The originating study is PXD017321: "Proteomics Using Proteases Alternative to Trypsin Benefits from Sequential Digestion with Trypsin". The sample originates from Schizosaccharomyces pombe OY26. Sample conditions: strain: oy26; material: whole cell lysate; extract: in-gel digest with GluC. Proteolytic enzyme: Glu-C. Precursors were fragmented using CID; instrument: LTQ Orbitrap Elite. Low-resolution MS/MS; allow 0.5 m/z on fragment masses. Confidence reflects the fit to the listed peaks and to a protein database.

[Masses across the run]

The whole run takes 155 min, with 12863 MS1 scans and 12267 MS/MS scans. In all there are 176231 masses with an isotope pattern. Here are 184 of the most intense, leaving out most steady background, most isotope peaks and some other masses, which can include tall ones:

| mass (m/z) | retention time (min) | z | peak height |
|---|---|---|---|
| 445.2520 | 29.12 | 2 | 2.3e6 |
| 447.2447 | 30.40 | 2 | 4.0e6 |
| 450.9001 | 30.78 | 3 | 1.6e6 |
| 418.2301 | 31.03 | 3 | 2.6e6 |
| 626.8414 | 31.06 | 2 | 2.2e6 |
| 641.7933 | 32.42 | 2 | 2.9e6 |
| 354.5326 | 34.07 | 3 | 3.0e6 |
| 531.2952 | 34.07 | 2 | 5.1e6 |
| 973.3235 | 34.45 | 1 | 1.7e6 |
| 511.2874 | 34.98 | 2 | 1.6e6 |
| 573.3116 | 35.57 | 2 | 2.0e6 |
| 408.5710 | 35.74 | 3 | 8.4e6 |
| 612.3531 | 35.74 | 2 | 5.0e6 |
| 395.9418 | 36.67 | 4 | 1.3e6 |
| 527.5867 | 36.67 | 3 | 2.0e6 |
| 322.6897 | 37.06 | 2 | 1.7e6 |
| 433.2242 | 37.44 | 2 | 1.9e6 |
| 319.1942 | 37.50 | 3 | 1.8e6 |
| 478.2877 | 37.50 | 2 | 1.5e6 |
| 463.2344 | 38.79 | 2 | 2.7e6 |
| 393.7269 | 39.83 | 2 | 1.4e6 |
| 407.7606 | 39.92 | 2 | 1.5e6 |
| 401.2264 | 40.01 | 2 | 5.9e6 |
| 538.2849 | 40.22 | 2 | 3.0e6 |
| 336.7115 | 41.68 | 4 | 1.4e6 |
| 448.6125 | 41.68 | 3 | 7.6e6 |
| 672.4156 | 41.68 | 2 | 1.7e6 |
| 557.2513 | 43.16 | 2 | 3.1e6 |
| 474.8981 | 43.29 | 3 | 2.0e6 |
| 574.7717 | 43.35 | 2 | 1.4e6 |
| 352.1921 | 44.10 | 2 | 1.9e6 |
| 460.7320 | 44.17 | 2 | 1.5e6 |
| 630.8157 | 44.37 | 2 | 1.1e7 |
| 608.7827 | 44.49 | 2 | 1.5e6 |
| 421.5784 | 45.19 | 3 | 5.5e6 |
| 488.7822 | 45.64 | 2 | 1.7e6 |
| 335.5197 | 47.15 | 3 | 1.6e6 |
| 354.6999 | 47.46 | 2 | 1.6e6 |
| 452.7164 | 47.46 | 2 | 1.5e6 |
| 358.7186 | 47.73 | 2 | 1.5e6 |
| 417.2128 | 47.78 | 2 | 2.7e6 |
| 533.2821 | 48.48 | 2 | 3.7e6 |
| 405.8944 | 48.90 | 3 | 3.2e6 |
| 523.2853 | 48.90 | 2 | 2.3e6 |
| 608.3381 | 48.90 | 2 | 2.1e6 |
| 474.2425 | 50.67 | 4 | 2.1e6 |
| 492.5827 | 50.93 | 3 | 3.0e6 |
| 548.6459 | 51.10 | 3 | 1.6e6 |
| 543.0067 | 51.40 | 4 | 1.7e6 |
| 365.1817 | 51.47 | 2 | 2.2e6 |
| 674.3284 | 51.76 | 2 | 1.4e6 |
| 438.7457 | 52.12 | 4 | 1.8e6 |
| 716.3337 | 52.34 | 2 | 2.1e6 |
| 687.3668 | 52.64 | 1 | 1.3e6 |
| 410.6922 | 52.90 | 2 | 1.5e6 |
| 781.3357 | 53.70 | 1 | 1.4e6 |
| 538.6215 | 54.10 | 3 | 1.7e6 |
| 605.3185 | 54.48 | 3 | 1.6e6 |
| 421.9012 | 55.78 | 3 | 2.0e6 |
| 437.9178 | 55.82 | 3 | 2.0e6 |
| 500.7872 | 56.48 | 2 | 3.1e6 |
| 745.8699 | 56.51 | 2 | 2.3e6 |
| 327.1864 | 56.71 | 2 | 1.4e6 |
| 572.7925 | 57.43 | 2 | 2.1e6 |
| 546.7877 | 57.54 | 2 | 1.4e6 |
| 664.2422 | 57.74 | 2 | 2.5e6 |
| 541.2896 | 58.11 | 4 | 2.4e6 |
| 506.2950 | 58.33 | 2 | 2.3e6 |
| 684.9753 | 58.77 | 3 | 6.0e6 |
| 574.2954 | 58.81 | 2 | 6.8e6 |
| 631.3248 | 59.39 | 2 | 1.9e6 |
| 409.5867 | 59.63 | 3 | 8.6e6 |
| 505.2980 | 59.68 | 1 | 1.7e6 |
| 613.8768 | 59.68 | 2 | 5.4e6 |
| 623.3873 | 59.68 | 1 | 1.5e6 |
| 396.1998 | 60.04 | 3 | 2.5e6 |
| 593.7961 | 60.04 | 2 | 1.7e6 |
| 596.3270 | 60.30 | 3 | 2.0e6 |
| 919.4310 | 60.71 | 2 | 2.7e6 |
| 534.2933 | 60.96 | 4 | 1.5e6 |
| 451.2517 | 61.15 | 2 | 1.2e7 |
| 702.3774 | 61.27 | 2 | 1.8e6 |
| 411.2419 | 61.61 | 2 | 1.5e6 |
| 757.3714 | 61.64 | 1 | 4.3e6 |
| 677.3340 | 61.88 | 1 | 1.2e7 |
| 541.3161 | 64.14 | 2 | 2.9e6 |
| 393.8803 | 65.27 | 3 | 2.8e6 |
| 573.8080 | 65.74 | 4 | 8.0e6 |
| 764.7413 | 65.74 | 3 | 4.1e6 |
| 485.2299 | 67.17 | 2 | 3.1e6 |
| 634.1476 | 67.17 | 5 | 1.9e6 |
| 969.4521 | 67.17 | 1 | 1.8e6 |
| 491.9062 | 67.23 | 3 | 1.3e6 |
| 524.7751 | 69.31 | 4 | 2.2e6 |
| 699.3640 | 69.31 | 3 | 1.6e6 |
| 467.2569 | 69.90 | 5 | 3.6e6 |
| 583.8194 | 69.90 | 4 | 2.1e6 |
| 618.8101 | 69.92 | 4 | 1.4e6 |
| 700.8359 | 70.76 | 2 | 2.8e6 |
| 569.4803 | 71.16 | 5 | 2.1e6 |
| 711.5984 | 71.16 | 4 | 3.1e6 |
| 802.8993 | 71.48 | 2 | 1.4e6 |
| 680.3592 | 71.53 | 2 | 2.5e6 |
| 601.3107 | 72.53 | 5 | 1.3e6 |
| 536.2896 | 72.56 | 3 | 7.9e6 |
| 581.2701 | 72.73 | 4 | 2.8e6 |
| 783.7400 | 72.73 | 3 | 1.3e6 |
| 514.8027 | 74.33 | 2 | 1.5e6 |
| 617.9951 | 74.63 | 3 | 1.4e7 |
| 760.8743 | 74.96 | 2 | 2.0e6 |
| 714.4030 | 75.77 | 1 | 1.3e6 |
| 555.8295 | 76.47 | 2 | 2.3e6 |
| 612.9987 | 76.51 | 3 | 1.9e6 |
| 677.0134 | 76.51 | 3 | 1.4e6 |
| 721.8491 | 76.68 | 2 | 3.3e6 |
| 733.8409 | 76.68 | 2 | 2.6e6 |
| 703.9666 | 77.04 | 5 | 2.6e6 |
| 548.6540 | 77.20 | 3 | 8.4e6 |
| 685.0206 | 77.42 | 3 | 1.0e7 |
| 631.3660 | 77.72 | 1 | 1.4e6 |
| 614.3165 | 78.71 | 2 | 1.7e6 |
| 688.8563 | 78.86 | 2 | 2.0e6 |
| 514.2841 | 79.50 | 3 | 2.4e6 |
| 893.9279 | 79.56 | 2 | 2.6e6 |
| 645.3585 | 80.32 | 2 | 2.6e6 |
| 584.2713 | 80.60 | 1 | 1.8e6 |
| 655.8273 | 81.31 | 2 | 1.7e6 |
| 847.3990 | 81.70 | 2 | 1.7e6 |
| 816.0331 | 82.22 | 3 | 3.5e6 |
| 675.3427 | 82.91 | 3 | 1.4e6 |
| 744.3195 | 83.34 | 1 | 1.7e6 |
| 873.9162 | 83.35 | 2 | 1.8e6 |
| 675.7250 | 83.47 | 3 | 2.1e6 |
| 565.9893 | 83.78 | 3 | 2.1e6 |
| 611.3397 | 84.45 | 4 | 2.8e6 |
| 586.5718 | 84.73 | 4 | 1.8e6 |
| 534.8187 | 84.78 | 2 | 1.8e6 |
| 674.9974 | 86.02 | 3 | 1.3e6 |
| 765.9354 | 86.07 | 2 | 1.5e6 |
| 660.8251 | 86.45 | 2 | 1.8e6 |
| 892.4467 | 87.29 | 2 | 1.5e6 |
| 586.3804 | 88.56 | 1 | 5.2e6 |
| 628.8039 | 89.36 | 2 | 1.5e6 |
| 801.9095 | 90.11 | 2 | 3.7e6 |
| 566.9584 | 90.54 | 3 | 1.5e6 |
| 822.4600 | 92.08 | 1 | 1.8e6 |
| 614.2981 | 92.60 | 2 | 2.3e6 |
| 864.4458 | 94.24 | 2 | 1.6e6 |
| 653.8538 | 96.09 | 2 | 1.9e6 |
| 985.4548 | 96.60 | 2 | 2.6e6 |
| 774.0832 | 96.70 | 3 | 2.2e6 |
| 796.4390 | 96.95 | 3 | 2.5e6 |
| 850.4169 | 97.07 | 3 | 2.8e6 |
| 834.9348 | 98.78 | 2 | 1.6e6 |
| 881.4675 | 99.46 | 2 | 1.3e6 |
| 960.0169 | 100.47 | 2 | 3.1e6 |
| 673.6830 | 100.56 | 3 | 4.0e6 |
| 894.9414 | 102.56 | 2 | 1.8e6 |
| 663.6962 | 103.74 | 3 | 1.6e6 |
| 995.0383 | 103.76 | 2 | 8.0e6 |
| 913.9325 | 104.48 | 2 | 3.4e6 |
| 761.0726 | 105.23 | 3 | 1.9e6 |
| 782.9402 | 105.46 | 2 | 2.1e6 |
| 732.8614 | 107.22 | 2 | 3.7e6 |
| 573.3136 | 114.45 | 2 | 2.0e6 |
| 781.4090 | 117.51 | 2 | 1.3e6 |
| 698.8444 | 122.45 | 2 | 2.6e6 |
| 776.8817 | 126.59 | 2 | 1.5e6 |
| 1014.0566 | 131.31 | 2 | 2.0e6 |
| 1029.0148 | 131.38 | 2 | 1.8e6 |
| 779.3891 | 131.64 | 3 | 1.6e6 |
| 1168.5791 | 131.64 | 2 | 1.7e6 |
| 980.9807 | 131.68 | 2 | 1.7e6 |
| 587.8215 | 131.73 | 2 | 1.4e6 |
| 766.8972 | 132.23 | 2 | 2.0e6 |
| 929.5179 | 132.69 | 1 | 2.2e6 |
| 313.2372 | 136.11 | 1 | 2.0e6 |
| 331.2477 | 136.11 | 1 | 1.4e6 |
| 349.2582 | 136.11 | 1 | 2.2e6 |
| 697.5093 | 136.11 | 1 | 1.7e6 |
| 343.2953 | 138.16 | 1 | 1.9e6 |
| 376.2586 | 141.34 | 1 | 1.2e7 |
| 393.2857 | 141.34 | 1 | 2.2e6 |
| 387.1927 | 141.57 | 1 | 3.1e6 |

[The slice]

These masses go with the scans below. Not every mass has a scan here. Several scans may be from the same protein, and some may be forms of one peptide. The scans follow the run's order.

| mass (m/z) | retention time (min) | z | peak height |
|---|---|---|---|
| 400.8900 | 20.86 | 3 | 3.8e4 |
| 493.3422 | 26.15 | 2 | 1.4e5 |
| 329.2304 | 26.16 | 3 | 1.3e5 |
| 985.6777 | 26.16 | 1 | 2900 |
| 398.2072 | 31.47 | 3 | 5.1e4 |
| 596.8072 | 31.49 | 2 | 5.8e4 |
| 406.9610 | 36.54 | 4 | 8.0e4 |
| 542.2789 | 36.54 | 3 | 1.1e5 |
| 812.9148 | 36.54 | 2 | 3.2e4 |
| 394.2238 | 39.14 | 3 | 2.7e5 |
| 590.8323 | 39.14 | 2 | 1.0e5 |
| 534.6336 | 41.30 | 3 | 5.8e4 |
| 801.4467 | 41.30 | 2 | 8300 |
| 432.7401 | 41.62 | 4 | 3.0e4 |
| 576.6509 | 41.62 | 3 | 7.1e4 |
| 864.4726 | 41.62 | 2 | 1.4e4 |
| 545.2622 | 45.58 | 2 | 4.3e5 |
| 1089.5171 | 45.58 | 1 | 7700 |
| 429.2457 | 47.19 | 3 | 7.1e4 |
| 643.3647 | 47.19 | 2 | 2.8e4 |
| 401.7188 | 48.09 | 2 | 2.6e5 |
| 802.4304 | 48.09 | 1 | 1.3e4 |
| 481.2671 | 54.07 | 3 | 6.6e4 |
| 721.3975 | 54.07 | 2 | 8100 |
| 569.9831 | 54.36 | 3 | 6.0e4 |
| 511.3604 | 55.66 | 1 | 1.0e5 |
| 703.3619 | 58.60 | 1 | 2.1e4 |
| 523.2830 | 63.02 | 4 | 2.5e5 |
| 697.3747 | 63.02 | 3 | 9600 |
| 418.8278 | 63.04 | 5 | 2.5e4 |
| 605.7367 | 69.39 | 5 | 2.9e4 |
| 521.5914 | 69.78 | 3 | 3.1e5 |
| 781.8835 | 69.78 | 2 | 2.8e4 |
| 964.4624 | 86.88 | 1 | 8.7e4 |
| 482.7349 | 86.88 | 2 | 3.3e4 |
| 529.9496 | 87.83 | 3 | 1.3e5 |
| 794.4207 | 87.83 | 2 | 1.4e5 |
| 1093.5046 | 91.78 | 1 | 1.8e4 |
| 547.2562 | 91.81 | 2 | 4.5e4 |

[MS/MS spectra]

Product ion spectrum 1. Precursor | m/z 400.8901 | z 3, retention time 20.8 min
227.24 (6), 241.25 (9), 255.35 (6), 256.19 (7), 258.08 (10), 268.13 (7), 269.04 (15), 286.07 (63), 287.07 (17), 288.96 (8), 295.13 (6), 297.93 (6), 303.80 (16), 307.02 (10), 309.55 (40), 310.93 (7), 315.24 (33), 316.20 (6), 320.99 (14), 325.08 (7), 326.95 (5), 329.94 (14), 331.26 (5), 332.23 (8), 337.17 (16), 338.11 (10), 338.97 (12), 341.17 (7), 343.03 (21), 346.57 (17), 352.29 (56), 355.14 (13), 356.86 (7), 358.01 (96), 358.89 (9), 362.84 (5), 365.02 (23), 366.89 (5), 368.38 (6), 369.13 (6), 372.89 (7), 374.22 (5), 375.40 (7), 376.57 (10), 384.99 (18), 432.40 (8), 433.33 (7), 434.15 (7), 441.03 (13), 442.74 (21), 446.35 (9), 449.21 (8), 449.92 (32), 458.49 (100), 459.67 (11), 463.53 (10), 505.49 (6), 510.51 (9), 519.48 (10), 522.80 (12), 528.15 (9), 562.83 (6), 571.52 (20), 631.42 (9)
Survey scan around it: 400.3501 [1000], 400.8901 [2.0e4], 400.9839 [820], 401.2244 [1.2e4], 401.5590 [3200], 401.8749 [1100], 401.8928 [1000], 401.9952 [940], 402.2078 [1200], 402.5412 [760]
Peptide candidates:
* REQRAKRQE, 80%
* anything else, 20%
Protein: Uncharacterized protein C458.02c (SPAC458.02c, Q9P3W6), if the peptide is right
Marked peaks: 258.08 is a2 or y2-18; 268.13 is b2-18; 286.07 is b2 or b4(2+); 309.55 is b7(3+); 352.29 is b8(3+); 458.49 is y7(2+); 463.53 is b7(2+); 522.80 is y8(2+); 631.42 is y5

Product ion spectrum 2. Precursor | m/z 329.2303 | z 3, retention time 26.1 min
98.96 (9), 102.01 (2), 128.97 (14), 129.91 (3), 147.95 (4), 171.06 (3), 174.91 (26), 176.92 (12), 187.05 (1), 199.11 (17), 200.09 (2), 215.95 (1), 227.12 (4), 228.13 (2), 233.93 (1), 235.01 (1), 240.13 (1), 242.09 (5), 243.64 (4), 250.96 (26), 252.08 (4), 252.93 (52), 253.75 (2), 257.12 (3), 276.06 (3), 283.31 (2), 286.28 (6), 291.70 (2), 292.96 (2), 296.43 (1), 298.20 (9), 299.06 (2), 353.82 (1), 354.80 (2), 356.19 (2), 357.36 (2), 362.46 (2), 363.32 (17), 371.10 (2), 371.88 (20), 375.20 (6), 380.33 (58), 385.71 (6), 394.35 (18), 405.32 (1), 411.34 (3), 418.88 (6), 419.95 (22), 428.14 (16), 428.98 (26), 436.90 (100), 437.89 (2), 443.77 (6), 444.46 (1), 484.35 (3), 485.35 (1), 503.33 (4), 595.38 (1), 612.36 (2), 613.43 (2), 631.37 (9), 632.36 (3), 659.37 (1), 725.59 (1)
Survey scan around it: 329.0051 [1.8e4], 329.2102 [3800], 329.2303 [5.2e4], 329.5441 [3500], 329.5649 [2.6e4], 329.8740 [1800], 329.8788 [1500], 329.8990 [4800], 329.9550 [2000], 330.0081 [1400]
Peptide candidates:
* LLKKKVKE, 99%
Protein: Uncharacterized protein C458.02c (SPAC458.02c, Q9P3W6)
Marked peaks: 147.95 is y1; 199.11 is a2; 227.12 is b2; 242.09 is b4(2+); 276.06 is y2; 375.20 is y3; 380.33 is y6(2+); 419.95 is b7(2+); 436.90 is y7(2+); 503.33 is y4; 631.37 is y5; 632.36 is y5 13C

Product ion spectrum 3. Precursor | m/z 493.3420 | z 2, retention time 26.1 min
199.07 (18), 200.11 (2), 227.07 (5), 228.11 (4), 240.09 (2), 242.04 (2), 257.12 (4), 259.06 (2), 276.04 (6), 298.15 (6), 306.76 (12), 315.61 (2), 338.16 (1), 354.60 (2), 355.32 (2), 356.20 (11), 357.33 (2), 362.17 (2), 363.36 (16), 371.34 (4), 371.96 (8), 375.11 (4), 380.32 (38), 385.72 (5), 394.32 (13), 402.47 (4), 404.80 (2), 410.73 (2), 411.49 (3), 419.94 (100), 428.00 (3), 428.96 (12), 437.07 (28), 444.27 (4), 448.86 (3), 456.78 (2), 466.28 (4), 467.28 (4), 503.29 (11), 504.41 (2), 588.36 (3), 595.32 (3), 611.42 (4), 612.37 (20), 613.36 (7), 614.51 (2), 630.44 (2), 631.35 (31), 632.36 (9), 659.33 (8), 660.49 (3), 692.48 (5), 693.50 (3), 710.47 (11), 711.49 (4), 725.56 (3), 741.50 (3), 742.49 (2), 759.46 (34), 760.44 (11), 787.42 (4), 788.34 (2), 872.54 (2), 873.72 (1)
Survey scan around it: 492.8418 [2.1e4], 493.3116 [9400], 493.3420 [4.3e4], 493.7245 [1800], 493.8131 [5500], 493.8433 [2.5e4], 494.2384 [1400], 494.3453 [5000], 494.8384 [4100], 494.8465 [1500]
Same neutral mass as scan 2, in a different charge state and at about the same time. Recurring here: that scan's b2, b7(2+), y2, y3, y4, y5, y6(2+) and y7(2+).
Peptide candidates:
* LLKKKVKE, 99%
Protein: Uncharacterized protein C458.02c (SPAC458.02c, Q9P3W6)
Marked peaks: 199.07 is a2; 227.07 is b2; 276.04 is y2; 375.11 is y3; 380.32 is y6(2+); 419.94 is b7(2+); 437.07 is y7(2+); 466.28 is b4-17; 503.29 is y4; 504.41 is y4 13C; 611.42 is b5; 631.35 is y5; 632.36 is y5 13C; 692.48 is b6-18; 710.47 is b6; 711.49 is b6 13C; 741.50 is y6-18; 759.46 is y6; 760.44 is y6 13C; 872.54 is y7; 873.72 is y7 13C

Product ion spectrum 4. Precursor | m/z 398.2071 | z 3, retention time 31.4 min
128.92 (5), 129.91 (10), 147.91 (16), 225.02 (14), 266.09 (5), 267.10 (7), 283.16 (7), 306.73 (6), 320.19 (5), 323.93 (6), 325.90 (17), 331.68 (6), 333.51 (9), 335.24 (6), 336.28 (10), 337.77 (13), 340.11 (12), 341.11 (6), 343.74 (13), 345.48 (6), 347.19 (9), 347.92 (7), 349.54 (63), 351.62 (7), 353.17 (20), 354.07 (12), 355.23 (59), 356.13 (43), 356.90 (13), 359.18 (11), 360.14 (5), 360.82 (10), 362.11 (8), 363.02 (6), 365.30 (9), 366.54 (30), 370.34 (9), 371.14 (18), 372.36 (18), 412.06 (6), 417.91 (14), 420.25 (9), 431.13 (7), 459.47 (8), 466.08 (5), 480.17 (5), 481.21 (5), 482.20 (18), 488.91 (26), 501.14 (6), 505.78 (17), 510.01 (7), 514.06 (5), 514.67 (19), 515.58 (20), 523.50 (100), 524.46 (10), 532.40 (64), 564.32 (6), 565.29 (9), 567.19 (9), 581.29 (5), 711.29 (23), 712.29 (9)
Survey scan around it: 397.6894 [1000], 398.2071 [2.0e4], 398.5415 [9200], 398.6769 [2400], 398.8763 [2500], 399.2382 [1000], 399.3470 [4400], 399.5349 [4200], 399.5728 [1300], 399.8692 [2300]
Peptide candidates:
* [+42.0106]-SSHKPVRPNE, 99%
Protein: Uncharacterized protein C458.02c (SPAC458.02c, Q9P3W6)
Marked peaks: 129.91 is b1; 147.91 is y1; 340.11 is b6(2+); 355.23 is y9(3+); 359.18 is y3; 417.91 is b7(2+); 420.25 is y7(2+); 482.20 is b4; 488.91 is y8(2+); 523.50 is b9(2+); 532.40 is y9(2+); 711.29 is y6; 712.29 is y6 13C

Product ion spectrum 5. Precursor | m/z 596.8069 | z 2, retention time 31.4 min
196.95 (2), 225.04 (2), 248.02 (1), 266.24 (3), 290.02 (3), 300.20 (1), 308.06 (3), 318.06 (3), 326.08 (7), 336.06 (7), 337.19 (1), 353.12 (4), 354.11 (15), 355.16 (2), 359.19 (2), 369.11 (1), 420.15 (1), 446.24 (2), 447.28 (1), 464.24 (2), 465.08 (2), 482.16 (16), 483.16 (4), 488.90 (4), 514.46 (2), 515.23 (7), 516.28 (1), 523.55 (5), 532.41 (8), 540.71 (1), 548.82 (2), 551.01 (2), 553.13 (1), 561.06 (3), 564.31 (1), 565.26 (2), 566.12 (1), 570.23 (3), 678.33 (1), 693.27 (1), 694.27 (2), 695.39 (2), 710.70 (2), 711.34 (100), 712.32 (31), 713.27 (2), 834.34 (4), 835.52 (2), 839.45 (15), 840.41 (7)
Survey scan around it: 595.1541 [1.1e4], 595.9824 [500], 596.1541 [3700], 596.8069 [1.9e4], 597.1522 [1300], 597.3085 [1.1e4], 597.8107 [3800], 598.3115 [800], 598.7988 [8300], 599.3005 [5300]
The same neutral mass as scan 4, in a different charge state and at about the same time. Shared peaks include scan 4's b4, y6, y8(2+) and y9(2+).
Peptide candidates:
* [+42.0106]-SSHKPVRPNE, 99%
Protein: Uncharacterized protein C458.02c (SPAC458.02c, Q9P3W6)
Marked peaks: 326.08 is a3; 336.06 is b3-18; 354.11 is b3; 355.16 is b3 13C; 482.16 is b4; 483.16 is b4 13C; 488.90 is y8(2+); 515.23 is y4; 516.28 is y4 13C; 532.41 is y9(2+); 694.27 is y6-17; 711.34 is y6; 712.32 is y6 13C; 834.34 is b7; 835.52 is b7 13C; 839.45 is y7; 840.41 is y7 13C

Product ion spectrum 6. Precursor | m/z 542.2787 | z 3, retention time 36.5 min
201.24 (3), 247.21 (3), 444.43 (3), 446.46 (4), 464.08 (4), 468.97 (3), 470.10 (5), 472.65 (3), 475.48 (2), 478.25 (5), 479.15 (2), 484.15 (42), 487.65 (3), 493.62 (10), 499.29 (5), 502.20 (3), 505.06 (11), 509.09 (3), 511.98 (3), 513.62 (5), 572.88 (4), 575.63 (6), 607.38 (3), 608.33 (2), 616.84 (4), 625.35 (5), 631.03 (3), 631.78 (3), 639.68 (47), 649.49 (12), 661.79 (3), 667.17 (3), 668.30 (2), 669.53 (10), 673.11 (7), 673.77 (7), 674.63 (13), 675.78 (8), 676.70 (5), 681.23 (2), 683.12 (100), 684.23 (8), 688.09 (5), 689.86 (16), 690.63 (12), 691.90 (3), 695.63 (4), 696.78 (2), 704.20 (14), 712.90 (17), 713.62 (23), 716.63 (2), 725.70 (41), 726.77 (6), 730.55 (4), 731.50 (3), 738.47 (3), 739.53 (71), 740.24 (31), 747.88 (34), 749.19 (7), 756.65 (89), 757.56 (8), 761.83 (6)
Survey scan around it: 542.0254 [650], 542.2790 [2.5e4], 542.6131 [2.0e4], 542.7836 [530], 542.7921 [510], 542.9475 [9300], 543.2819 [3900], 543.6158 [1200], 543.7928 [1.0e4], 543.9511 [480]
Peptide candidates:
* ISQC[+57.0215]NRTRKSFVE, 95%
Protein: Uncharacterized protein C458.02c (SPAC458.02c, Q9P3W6)
Marked peaks: 201.24 is b2; 247.21 is y2; 493.62 is b12(3+); 689.86 is b11(2+); 704.20 is y11-18(2+) or y11-17(2+); 712.90 is y11(2+); 739.53 is b12(2+); 756.65 is y12(2+)

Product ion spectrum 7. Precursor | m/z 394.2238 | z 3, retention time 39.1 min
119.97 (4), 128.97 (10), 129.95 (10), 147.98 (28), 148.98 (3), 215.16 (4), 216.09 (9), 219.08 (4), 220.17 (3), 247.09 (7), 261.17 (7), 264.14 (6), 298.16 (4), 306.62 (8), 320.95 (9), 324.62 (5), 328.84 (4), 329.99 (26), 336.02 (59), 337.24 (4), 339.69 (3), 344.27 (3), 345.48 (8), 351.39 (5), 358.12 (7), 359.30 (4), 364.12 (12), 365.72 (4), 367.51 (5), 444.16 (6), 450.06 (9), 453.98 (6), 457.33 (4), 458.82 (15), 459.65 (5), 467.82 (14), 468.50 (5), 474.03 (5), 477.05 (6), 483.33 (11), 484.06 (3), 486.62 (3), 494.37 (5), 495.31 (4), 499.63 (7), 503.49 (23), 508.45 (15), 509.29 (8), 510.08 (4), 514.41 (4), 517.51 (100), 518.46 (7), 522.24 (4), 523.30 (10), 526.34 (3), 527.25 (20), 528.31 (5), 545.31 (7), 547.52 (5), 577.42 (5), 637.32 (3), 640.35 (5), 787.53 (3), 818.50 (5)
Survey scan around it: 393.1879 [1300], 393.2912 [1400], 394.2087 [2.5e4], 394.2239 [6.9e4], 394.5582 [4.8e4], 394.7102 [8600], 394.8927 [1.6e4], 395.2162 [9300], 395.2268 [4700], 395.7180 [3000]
Peptide candidates:
* SKKLSDKFVE, 99%
Protein: Uncharacterized protein C458.02c (SPAC458.02c, Q9P3W6)
Marked peaks: 119.97 is F immonium; 129.95 is y1-18; 147.98 is y1; 216.09 is b2; 247.09 is y2; 329.99 is b6(2+); 344.27 is b3; 345.48 is b9(3+); 457.33 is b4; 458.82 is b8-18(2+); 467.82 is b8(2+); 483.33 is y8(2+); 508.45 is b9-18(2+); 517.51 is b9(2+); 522.24 is y4; 527.25 is b5-17; 528.31 is b5-17 13C; 637.32 is y5; 787.53 is b7

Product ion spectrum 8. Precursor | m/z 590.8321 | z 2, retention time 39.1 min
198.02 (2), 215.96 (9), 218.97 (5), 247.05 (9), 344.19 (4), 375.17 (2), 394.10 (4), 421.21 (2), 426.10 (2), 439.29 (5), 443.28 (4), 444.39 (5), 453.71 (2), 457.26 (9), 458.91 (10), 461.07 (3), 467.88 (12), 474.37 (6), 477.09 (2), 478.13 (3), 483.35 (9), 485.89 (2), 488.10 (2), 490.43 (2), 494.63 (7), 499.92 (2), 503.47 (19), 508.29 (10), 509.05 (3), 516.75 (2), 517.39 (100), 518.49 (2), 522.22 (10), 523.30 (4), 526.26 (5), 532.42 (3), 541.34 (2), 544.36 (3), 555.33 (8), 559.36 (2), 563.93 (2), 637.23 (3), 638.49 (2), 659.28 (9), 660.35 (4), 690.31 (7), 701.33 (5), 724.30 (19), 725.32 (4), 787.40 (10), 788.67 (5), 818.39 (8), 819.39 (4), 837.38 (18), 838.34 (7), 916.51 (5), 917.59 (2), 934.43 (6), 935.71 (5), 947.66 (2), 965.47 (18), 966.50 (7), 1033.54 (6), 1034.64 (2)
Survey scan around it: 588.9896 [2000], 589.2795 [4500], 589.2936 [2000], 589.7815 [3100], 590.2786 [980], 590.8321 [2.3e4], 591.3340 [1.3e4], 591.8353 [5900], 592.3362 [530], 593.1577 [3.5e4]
The same neutral mass as scan 7, at another charge and at about the same time. The peaks in common include that scan's b4, b7, b8(2+), b9(2+), y2, y4, y5 and y8(2+).
Peptide candidates:
* SKKLSDKFVE, 99%
Protein: Uncharacterized protein C458.02c (SPAC458.02c, Q9P3W6)
Marked peaks: 198.02 is b2-18; 215.96 is b2; 247.05 is y2; 344.19 is b3; 394.10 is y3; 439.29 is b4-18; 457.26 is b4; 467.88 is b8(2+); 483.35 is y8(2+); 517.39 is b9(2+); 522.22 is y4; 523.30 is y4 13C; 526.26 is b5-18; 544.36 is b5; 637.23 is y5; 659.28 is b6; 660.35 is b6 13C; 724.30 is y6; 725.32 is y6 13C; 787.40 is b7; 837.38 is y7; 838.34 is y7 13C; 916.51 is b8-18; 934.43 is b8; 965.47 is y8; 966.50 is y8 13C; 1033.54 is b9; 1034.64 is b9 13C

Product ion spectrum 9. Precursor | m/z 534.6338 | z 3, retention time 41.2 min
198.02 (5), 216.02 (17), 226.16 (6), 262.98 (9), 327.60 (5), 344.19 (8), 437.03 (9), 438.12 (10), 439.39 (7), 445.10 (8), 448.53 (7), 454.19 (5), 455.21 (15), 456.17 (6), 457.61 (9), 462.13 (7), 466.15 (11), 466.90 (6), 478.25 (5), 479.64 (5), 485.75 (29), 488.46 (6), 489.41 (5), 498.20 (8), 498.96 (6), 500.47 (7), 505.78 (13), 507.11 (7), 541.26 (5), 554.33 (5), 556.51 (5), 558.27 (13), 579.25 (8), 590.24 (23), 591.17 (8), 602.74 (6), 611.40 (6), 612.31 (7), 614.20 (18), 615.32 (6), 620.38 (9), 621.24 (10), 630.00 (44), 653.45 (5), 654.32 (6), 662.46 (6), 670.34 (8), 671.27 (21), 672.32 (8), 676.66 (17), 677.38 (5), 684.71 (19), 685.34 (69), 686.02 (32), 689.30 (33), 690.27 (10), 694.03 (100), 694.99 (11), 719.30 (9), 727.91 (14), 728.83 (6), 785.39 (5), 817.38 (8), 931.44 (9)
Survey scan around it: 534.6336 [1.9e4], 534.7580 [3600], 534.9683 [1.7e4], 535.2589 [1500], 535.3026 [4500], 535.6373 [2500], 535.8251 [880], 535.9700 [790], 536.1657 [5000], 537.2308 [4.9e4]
Peptide candidates:
* SKQTLINKVKAQDE, 99%
Protein: Uncharacterized protein C458.02c (SPAC458.02c, Q9P3W6)
Marked peaks: 198.02 is b2-18; 216.02 is b2; 262.98 is y2; 344.19 is b3; 445.10 is b4 or y4-17; 462.13 is y4; 466.15 is y8(2+); 485.75 is b13(3+); 505.78 is y13(3+); 541.26 is b5-17; 558.27 is b5; 579.25 is y10(2+); 590.24 is y5; 591.17 is y5 13C; 630.00 is y11(2+); 654.32 is b6-17; 670.34 is b12(2+); 671.27 is b6 or y6-18; 685.34 is y12-18(2+) or y12-17(2+); 689.30 is y6; 690.27 is y6 13C; 694.03 is y12(2+); 727.91 is b13(2+); 785.39 is b7; 817.38 is y7; 931.44 is y8

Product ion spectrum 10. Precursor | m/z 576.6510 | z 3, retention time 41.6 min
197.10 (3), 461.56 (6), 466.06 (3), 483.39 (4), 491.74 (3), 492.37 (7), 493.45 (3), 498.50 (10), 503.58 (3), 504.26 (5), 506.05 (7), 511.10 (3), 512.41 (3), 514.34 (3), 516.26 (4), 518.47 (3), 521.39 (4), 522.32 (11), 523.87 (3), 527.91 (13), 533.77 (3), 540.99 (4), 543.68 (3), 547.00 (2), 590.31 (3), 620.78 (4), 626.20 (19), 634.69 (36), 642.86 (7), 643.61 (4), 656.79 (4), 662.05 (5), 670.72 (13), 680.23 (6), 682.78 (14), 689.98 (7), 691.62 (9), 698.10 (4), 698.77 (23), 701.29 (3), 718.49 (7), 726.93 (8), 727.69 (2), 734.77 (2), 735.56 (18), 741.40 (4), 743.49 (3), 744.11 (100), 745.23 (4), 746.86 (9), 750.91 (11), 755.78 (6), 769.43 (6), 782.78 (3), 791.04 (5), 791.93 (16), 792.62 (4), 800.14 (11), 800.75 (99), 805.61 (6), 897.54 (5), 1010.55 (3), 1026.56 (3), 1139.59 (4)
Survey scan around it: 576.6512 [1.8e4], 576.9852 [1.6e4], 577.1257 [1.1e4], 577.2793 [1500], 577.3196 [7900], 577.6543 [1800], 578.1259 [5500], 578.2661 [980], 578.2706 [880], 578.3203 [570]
Peptide candidates:
* KLGAIRGGGSLQEKNAE, 99%
Protein: Uncharacterized protein C458.02c (SPAC458.02c, Q9P3W6)
Marked peaks: 483.39 is b5; 506.05 is b11(2+); 527.91 is b16(3+); 590.31 is y5; 634.69 is b13(2+); 670.72 is y13-18(2+); 698.77 is b14(2+); 701.29 is y6-17; 718.49 is y6; 744.11 is y15(2+); 746.86 is b15-18(2+) or b15-17(2+); 791.04 is b16(2+); 800.75 is y16(2+); 897.54 is b10; 1010.55 is b11

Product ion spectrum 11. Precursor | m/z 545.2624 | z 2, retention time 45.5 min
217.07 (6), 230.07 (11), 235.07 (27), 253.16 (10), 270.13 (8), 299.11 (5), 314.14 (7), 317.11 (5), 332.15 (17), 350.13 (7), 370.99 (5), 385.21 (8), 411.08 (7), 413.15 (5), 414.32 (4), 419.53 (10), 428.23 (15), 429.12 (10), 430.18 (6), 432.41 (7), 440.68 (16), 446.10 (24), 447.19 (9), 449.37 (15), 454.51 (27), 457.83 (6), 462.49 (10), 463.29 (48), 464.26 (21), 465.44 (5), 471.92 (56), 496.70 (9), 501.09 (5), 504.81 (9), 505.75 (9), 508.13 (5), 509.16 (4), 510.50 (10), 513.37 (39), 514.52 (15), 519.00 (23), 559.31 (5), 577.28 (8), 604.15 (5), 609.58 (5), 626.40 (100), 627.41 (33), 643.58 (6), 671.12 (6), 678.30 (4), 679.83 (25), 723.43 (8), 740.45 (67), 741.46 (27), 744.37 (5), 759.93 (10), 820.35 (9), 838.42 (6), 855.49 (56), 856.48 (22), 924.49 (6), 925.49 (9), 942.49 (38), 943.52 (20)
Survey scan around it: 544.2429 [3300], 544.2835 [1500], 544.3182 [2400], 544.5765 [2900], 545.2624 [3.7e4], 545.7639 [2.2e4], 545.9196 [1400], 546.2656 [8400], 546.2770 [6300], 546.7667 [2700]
Peptide candidates:
* LRDQLNDSE, 99%
Protein: Uncharacterized protein C458.02c (SPAC458.02c, Q9P3W6)
Marked peaks: 217.07 is y2-18; 235.07 is y2; 253.16 is b2-17; 270.13 is b2; 332.15 is y3-18; 350.13 is y3; 385.21 is b3; 428.23 is b7(2+); 471.92 is b8(2+); 513.37 is b4; 514.52 is b4 13C; 559.31 is y5-18; 577.28 is y5; 626.40 is b5; 627.41 is b5 13C; 723.43 is b6-17; 740.45 is b6; 741.46 is b6 13C; 820.35 is y7; 838.42 is b7-17; 855.49 is b7; 856.48 is b7 13C; 924.49 is b8-18; 925.49 is b8-17; 942.49 is b8; 943.52 is b8 13C

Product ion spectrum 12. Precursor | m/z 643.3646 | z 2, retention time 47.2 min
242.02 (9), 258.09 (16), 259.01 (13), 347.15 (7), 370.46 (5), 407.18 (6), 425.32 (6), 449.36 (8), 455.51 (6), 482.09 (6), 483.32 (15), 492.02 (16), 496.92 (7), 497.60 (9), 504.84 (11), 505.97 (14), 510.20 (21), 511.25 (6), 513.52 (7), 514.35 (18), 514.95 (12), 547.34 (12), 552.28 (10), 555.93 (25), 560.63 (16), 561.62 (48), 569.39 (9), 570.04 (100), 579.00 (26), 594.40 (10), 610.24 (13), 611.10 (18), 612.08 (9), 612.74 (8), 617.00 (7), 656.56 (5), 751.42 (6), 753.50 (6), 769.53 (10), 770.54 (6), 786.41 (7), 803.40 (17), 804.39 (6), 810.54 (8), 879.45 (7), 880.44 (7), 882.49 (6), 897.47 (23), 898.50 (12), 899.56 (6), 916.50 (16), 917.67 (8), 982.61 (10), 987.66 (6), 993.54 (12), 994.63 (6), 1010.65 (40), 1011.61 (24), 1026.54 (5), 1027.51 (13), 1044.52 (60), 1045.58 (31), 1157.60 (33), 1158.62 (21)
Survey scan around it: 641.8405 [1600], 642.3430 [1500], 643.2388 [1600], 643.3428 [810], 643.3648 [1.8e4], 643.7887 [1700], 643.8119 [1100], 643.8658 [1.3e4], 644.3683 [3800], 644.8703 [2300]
Relative to scan 10, this peptide measures about 442.22 Da lighter. Recurring here: scan 10's b5, b10, b11 and b11(2+). Moved by the same mass, divided by the ion's charge: that scan's b16(2+) to 570.04 (b12(2+) here).
Peptide candidates:
* KLGAIRGGGSLQE, 99%
Protein: Uncharacterized protein C458.02c (SPAC458.02c, Q9P3W6)
Marked peaks: 258.09 is y2-18; 483.32 is b5; 505.97 is b11(2+); 570.04 is b12(2+); 753.50 is b8; 786.41 is y8-17; 803.40 is y8; 804.39 is y8 13C; 810.54 is b9; 879.45 is b10-18; 897.47 is b10; 916.50 is y9; 917.67 is y9 13C; 982.61 is a11; 987.66 is y10; 993.54 is b11-17; 994.63 is b11-17 13C; 1010.65 is b11; 1011.61 is b11 13C; 1026.54 is y11-18; 1027.51 is y11-17; 1044.52 is y11; 1045.58 is y11 13C; 1157.60 is y12; 1158.62 is y12 13C

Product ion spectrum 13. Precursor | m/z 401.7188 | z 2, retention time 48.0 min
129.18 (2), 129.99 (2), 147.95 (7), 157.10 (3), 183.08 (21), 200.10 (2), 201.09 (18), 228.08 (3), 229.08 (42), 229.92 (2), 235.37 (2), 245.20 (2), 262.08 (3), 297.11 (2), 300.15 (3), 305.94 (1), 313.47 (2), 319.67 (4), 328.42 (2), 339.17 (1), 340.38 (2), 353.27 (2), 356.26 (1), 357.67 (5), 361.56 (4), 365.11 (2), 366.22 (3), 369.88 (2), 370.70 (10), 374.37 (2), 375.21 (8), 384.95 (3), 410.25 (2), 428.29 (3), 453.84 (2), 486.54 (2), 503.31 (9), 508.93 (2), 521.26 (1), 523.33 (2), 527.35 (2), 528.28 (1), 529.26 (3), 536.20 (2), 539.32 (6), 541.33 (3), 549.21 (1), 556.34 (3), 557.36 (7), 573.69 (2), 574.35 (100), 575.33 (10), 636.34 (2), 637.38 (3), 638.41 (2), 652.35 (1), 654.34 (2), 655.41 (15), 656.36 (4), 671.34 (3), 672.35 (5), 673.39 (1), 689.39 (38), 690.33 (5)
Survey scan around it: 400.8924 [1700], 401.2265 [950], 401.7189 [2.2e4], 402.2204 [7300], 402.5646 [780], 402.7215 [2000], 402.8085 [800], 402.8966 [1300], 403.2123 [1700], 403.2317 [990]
Peptide candidates:
* LDAKINE, 99%
Protein: Uncharacterized protein C458.02c (SPAC458.02c, Q9P3W6)
Marked peaks: 147.95 is y1; 201.09 is a2; 229.08 is b2; 262.08 is y2; 300.15 is b3; 375.21 is y3; 428.29 is b4; 503.31 is y4; 541.33 is b5; 556.34 is y5-18; 557.36 is y5-17; 574.35 is y5; 575.33 is y5 13C; 637.38 is b6-18; 655.41 is b6; 656.36 is b6 13C; 671.34 is y6-18; 672.35 is y6-17; 673.39 is y6-17 13C; 689.39 is y6; 690.33 is y6 13C

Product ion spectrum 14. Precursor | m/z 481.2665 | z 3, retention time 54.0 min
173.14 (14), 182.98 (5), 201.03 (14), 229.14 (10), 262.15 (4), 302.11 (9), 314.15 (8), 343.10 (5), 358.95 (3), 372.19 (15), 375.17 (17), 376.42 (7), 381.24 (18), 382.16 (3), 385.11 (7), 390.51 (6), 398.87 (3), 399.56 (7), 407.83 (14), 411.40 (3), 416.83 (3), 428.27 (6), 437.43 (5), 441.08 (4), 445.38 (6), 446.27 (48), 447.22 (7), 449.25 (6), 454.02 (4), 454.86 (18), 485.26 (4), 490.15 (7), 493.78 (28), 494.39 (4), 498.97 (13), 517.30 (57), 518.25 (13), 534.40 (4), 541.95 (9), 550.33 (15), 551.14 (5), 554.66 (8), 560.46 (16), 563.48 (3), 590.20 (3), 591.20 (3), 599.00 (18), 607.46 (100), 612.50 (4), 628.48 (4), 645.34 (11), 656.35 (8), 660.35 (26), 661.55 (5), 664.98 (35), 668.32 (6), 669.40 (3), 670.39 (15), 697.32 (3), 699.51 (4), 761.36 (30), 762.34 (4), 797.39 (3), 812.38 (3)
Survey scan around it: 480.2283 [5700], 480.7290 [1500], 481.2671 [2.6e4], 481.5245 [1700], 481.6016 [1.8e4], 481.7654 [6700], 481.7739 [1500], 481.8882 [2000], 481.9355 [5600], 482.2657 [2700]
Peptide candidates:
* LDNIRNAQAAIRS, 99%
Protein: Uncharacterized protein C458.02c (SPAC458.02c, Q9P3W6)
Marked peaks: 201.03 is a2; 229.14 is b2; 262.15 is y2; 343.10 is b3; 375.17 is y3; 446.27 is y4; 447.22 is y4 13C; 493.78 is y9(2+); 498.97 is b9(2+); 517.30 is y5; 518.25 is y5 13C; 534.40 is b10(2+); 550.33 is y10(2+); 607.46 is y11(2+); 645.34 is y6; 660.35 is b12-17(2+) or b12-18(2+); 664.98 is y12(2+); 797.39 is b7

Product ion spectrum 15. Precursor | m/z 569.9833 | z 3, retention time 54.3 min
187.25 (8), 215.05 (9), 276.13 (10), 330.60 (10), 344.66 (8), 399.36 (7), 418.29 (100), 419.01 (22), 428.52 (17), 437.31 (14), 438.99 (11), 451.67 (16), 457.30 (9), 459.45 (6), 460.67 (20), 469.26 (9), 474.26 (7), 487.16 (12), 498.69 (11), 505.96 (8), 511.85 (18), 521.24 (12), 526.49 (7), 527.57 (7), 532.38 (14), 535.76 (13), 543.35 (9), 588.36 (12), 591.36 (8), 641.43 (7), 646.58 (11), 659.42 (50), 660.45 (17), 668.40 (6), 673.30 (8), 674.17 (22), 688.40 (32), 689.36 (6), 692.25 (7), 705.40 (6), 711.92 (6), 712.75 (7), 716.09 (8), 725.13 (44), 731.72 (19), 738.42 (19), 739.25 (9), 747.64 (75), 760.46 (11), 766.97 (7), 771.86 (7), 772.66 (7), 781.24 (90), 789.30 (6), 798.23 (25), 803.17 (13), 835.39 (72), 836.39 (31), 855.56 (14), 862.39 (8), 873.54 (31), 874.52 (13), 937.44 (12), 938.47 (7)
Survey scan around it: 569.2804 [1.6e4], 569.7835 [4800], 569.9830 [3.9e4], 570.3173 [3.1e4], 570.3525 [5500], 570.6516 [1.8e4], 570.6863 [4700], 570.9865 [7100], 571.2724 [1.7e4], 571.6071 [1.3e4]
Peptide candidates:
* LTAMKKTVPFKSEVE, 99%
Protein: Uncharacterized protein C458.02c (SPAC458.02c, Q9P3W6)
Marked peaks: 187.25 is a2; 215.05 is b2; 399.36 is b4-18; 418.29 is y7(2+); 428.52 is b8-18(2+); 437.31 is b8(2+); 521.24 is b14(3+); 591.36 is y5; 646.58 is y11(2+); 673.30 is b6; 711.92 is y12(2+); 731.72 is b13(2+); 738.42 is y6; 739.25 is y6 13C; 747.64 is y13(2+); 781.24 is b14(2+); 798.23 is y14(2+); 835.39 is y7; 836.39 is y7 13C; 855.56 is b8-18; 873.54 is b8; 874.52 is b8 13C

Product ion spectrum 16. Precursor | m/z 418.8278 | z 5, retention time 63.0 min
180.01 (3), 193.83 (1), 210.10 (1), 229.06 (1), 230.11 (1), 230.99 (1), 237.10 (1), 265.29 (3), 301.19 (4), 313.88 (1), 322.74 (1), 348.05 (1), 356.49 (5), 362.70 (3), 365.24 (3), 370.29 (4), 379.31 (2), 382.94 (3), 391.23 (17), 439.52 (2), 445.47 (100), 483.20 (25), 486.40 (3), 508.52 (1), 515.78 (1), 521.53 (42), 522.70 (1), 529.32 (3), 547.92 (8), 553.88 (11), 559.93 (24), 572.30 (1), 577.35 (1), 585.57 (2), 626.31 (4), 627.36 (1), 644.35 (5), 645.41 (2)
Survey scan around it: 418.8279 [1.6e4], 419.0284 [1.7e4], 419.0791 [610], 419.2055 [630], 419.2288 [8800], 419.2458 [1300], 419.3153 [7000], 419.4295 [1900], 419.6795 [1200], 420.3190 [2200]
Peptide candidates:
* KTALDDLYNQRRALQRE, 95%
Protein: Uncharacterized protein C458.02c (SPAC458.02c, Q9P3W6)
Marked peaks: 265.29 is b5(2+); 301.19 is b3; 391.23 is y9(3+); 445.47 is y10(3+); 483.20 is y11(3+); 521.53 is y12(3+); 529.32 is b5; 547.92 is b14-18(3+); 553.88 is b14(3+) or y13-18(3+); 559.93 is y13(3+); 626.31 is b6-18; 627.36 is b6-18 13C; 644.35 is b6; 645.41 is b6 13C

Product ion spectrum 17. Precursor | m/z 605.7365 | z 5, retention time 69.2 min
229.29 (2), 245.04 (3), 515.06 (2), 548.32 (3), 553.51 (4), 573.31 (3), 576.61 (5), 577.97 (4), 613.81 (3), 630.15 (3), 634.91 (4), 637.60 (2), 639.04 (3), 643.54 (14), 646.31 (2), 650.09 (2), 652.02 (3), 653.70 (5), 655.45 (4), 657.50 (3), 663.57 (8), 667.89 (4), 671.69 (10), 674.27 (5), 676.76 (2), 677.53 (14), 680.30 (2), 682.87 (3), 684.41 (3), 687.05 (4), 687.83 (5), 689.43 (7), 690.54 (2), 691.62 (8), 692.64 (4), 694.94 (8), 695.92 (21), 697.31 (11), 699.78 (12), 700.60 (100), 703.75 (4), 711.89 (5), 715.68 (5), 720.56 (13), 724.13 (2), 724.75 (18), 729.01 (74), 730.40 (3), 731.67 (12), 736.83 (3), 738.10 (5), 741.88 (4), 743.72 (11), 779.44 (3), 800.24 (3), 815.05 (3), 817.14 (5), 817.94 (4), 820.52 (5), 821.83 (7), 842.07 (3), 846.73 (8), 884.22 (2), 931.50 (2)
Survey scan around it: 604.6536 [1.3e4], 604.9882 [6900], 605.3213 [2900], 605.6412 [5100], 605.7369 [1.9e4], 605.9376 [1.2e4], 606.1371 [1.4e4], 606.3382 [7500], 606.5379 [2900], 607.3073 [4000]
Peptide candidates:
* LDNIRNAQAAIRSSKQTLINKVKAQDE, 90%
Protein: Uncharacterized protein C458.02c (SPAC458.02c, Q9P3W6)
Marked peaks: 677.53 is y18(3+); 689.43 is y6; 690.54 is y6 13C; 700.60 is y19(3+); 743.72 is y20(3+); 931.50 is y8

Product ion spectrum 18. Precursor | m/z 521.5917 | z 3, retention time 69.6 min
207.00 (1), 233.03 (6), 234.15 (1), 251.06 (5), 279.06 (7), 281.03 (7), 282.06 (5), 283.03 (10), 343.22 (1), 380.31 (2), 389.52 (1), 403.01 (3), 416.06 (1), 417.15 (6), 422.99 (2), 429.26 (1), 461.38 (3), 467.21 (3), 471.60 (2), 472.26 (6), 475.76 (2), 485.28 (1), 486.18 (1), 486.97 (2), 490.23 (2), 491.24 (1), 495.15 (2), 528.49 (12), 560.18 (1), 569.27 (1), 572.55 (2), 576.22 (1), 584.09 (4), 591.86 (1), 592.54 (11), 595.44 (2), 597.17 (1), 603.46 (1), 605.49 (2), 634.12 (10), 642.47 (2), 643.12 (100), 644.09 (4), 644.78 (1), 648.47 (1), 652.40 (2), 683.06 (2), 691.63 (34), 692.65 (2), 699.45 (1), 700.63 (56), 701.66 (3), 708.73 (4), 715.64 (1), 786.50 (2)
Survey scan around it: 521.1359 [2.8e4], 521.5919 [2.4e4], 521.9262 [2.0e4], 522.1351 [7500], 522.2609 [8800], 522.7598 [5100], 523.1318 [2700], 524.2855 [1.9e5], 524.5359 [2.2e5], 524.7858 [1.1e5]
Peptide candidates:
* YDTQLRAFRTYE, 99%
Protein: Uncharacterized protein C458.02c (SPAC458.02c, Q9P3W6)
Marked peaks: 251.06 is a2; 279.06 is b2; 528.49 is y8(2+); 592.54 is y9(2+); 634.12 is y10-18(2+); 643.12 is y10(2+); 691.63 is y11-18(2+); 700.63 is y11(2+); 786.50 is y6

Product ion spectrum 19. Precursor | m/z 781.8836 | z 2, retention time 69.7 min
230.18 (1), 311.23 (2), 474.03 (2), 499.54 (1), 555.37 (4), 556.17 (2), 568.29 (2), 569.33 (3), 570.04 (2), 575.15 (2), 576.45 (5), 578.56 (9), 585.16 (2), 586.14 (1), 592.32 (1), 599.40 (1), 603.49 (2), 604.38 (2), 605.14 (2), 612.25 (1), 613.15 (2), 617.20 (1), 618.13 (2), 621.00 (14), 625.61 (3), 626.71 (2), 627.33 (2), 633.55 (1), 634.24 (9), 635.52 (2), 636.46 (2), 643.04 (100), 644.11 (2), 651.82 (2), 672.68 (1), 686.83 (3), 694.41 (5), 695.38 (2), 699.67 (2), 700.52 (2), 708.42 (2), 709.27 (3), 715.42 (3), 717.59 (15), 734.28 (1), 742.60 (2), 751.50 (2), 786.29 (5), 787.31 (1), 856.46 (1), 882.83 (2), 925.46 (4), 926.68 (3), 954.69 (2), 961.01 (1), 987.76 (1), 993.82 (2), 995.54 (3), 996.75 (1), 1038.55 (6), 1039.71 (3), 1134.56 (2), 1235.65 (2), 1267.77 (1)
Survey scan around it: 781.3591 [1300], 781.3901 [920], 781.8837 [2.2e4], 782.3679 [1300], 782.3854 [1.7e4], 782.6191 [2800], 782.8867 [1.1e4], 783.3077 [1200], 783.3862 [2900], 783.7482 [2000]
Peptide candidates:
* YDTQLRAFRTYE, 99%
Protein: Uncharacterized protein C458.02c (SPAC458.02c, Q9P3W6)
Marked peaks: 576.45 is b9(2+); 621.00 is b5; 634.24 is y10-18(2+) or y10-17(2+); 643.04 is y10(2+); 708.42 is b11(2+); 715.42 is y5; 786.29 is y6; 787.31 is y6 13C; 925.46 is y7-17; 995.54 is b8; 1038.55 is y8-17; 1039.71 is y8-17 13C

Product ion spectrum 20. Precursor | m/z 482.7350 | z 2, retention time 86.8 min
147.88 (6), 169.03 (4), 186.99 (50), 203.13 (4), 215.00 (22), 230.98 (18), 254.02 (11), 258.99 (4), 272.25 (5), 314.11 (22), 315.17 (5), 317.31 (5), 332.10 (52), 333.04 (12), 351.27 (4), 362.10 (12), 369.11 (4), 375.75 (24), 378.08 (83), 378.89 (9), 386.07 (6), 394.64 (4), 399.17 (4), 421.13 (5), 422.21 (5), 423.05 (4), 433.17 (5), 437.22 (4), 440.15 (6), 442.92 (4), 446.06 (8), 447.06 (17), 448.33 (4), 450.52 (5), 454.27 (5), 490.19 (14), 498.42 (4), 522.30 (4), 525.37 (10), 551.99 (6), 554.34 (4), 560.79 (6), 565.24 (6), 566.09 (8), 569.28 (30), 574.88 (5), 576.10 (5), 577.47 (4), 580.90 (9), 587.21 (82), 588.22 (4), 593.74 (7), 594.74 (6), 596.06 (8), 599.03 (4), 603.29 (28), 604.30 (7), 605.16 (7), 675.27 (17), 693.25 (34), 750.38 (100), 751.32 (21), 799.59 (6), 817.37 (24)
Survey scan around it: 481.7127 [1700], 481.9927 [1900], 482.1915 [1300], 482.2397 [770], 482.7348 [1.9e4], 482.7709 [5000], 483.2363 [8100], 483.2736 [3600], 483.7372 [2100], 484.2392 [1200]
Peptide candidates:
* ASIPAFTEE, 99%
Protein: Uncharacterized protein C458.02c (SPAC458.02c, Q9P3W6)
Marked peaks: 254.02 is b3-18; 272.25 is b3; 369.11 is b4; 378.08 is y3; 378.89 is y3 13C; 422.21 is b5-18; 440.15 is b5; 569.28 is b6-18; 587.21 is b6; 588.22 is b6 13C; 675.27 is y6-18; 693.25 is y6; 817.37 is b8

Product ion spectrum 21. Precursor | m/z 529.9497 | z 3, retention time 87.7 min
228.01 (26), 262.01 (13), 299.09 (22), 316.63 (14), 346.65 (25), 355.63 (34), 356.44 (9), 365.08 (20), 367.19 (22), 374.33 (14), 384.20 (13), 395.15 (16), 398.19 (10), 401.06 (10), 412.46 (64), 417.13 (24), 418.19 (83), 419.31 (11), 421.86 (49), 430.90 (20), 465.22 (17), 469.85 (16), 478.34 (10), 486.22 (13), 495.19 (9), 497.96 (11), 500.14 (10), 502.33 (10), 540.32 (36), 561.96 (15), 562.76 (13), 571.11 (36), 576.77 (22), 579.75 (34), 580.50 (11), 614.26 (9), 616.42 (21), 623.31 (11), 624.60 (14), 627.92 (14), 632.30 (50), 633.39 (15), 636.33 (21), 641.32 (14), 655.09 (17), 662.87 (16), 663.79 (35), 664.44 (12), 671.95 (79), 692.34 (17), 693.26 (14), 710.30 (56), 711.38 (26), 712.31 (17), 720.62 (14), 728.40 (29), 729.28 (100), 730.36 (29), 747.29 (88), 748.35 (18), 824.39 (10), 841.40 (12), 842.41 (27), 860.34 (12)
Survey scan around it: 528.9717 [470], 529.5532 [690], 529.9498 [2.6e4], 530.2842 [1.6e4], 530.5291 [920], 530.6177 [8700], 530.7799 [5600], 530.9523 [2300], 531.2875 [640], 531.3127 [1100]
Peptide candidates:
* LNALQTSIDTIRNE, 99%
Protein: Uncharacterized protein C458.02c (SPAC458.02c, Q9P3W6)
Marked peaks: 262.01 is y2; 299.09 is b3; 355.63 is b7-18(2+); 374.33 is y6(2+); 384.20 is a4; 412.46 is b8-18(2+); 418.19 is y3; 419.31 is y3 13C; 430.90 is y7(2+); 540.32 is b5; 614.26 is y5-18; 623.31 is b6-18; 632.30 is y5; 633.39 is y5 13C; 641.32 is b6; 663.79 is b12(2+); 728.40 is b7; 747.29 is y6; 748.35 is y6 13C; 841.40 is b8; 860.34 is y7

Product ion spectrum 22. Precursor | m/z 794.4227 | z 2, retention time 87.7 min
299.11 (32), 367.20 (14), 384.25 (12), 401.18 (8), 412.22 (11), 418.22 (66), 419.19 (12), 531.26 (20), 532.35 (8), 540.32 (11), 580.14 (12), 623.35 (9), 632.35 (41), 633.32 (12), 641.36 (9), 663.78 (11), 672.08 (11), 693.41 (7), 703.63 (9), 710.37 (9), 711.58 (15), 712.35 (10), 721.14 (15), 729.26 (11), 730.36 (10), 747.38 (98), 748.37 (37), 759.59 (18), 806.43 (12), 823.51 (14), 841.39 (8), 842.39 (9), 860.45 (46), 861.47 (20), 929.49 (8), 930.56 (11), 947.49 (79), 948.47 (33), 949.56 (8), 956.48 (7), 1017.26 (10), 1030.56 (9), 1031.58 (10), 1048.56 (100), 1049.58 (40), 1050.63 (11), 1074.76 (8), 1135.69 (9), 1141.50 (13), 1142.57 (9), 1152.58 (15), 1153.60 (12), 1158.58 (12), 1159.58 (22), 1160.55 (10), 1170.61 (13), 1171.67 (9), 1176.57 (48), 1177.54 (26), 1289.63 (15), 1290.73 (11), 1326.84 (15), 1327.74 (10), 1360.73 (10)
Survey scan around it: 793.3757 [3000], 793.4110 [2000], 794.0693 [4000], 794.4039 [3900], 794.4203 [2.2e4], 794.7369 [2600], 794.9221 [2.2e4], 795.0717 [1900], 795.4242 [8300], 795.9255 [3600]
The same neutral mass as scan 21, in a different charge state and at about the same time. Shared peaks include that scan's b3, b5, b6, b8, y3, y5, y6 and y7.
Peptide candidates:
* LNALQTSIDTIRNE, 99%
Protein: Uncharacterized protein C458.02c (SPAC458.02c, Q9P3W6)
Marked peaks: 299.11 is b3; 384.25 is a4; 401.18 is y3-17; 412.22 is b4; 418.22 is y3; 419.19 is y3 13C; 531.26 is y4; 532.35 is y4 13C; 540.32 is b5; 623.35 is b6-18; 632.35 is y5; 633.32 is y5 13C; 641.36 is b6; 710.37 is b7-18; 747.38 is y6; 748.37 is y6 13C; 823.51 is b8-18; 841.39 is b8; 842.39 is y7-18; 860.45 is y7; 861.47 is y7 13C; 929.49 is y8-18; 947.49 is y8; 948.47 is y8 13C; 956.48 is b9; 1030.56 is y9-18; 1048.56 is y9; 1049.58 is y9 13C; 1152.58 is b11-18; 1158.58 is y10-18; 1159.58 is y10-17; 1160.55 is y10-17 13C; 1170.61 is b11; 1171.67 is b11 13C; 1176.57 is y10; 1177.54 is y10 13C; 1289.63 is y11; 1290.73 is y11 13C; 1326.84 is b12; 1327.74 is b12 13C; 1360.73 is y12

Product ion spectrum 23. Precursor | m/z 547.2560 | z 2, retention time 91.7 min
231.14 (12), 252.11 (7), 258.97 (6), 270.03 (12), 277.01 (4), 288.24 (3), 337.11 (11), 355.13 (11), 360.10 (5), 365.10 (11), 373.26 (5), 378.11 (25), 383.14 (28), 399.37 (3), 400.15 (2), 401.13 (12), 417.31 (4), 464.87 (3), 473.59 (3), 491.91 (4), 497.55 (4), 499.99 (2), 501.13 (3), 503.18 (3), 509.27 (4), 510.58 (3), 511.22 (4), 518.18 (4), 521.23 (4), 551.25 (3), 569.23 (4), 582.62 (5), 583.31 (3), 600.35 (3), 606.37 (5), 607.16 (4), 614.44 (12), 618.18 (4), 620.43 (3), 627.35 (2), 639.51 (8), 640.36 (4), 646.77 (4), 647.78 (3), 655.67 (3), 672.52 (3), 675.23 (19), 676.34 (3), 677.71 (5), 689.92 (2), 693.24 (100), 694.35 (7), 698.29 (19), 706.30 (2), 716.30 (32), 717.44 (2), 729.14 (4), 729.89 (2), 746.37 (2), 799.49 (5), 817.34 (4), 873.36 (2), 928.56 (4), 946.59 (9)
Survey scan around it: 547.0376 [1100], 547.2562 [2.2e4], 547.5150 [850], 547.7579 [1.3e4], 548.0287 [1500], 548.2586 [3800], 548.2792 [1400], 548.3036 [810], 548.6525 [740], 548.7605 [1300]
Compared with scan 20, the neutral mass is about 129.04 Da heavier. The peaks in common include that scan's y3 and y6. Shifted by that mass: that scan's b3 to 401.13 (b4 here), b5 to 569.23 (b6 here), b6 to 716.30 (b7 here).
Peptide candidates:
* EASIPAFTEE, 99%
Protein: Uncharacterized protein C458.02c (SPAC458.02c, Q9P3W6)
Marked peaks: 270.03 is b3-18; 277.01 is y2; 360.10 is y3-18; 378.11 is y3; 383.14 is b4-18; 401.13 is b4; 551.25 is b6-18; 569.23 is b6; 675.23 is y6-18; 676.34 is y6-18 13C; 693.24 is y6; 694.35 is y6 13C; 698.29 is b7-18; 716.30 is b7; 717.44 is b7 13C; 817.34 is b8

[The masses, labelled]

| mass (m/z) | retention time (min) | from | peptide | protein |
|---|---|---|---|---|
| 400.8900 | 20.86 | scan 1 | REQRAKRQE (uncertain) | SPAC458.02c, if the peptide is right |
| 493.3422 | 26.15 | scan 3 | LLKKKVKE | SPAC458.02c |
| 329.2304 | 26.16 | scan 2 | LLKKKVKE | SPAC458.02c |
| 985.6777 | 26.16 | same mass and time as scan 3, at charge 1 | LLKKKVKE | SPAC458.02c |
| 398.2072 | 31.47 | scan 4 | [+42.0106]-SSHKPVRPNE | SPAC458.02c |
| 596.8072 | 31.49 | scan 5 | [+42.0106]-SSHKPVRPNE | SPAC458.02c |
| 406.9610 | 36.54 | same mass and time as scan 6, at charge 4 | ISQC[+57.0215]NRTRKSFVE | SPAC458.02c |
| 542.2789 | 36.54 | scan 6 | ISQC[+57.0215]NRTRKSFVE | SPAC458.02c |
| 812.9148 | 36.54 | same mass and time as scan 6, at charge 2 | ISQC[+57.0215]NRTRKSFVE | SPAC458.02c |
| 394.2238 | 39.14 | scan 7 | SKKLSDKFVE | SPAC458.02c |
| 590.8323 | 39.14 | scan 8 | SKKLSDKFVE | SPAC458.02c |
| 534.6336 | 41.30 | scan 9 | SKQTLINKVKAQDE | SPAC458.02c |
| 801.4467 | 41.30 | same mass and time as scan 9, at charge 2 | SKQTLINKVKAQDE | SPAC458.02c |
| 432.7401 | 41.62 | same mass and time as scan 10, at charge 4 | KLGAIRGGGSLQEKNAE | SPAC458.02c |
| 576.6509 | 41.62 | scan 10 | KLGAIRGGGSLQEKNAE | SPAC458.02c |
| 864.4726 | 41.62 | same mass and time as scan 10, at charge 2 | KLGAIRGGGSLQEKNAE | SPAC458.02c |
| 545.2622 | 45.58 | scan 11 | LRDQLNDSE | SPAC458.02c |
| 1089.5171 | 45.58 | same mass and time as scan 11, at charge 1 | LRDQLNDSE | SPAC458.02c |
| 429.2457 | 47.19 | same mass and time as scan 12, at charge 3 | KLGAIRGGGSLQE | SPAC458.02c |
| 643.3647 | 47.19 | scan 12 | KLGAIRGGGSLQE | SPAC458.02c |
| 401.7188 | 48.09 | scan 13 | LDAKINE | SPAC458.02c |
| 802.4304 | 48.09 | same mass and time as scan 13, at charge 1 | LDAKINE | SPAC458.02c |
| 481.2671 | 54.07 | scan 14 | LDNIRNAQAAIRS | SPAC458.02c |
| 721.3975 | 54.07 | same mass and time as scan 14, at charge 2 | LDNIRNAQAAIRS | SPAC458.02c |
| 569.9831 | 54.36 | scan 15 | LTAMKKTVPFKSEVE | SPAC458.02c |
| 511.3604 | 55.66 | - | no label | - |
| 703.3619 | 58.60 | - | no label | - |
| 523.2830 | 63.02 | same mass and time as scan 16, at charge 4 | KTALDDLYNQRRALQRE | SPAC458.02c |
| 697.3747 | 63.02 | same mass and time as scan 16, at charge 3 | KTALDDLYNQRRALQRE | SPAC458.02c |
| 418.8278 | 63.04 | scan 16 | KTALDDLYNQRRALQRE | SPAC458.02c |
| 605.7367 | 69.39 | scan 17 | LDNIRNAQAAIRSSKQTLINKVKAQDE | SPAC458.02c |
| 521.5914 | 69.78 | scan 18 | YDTQLRAFRTYE | SPAC458.02c |
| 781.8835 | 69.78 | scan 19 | YDTQLRAFRTYE | SPAC458.02c |
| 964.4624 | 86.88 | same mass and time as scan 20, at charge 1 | ASIPAFTEE | SPAC458.02c |
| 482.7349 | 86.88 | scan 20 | ASIPAFTEE | SPAC458.02c |
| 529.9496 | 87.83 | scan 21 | LNALQTSIDTIRNE | SPAC458.02c |
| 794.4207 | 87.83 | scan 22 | LNALQTSIDTIRNE | SPAC458.02c |
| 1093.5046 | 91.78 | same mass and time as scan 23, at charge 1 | EASIPAFTEE | SPAC458.02c |
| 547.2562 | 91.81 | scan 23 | EASIPAFTEE | SPAC458.02c |

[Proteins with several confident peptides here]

- Scans 2, 3, 4, 5, 6, 7, 8, 9, 10, 11, 12, 13, 14, 15, 16, 17, 18, 19, 20, 21, 22 and 23: 17 peptides of Uncharacterized protein C458.02c (SPAC458.02c, Q9P3W6). These scans cover residues 2-11, 21-27, 38-54, 59-108, 137-163, 167-185, 215-243 and 276-285 of its 468 residues. Scan 1 may belong here too.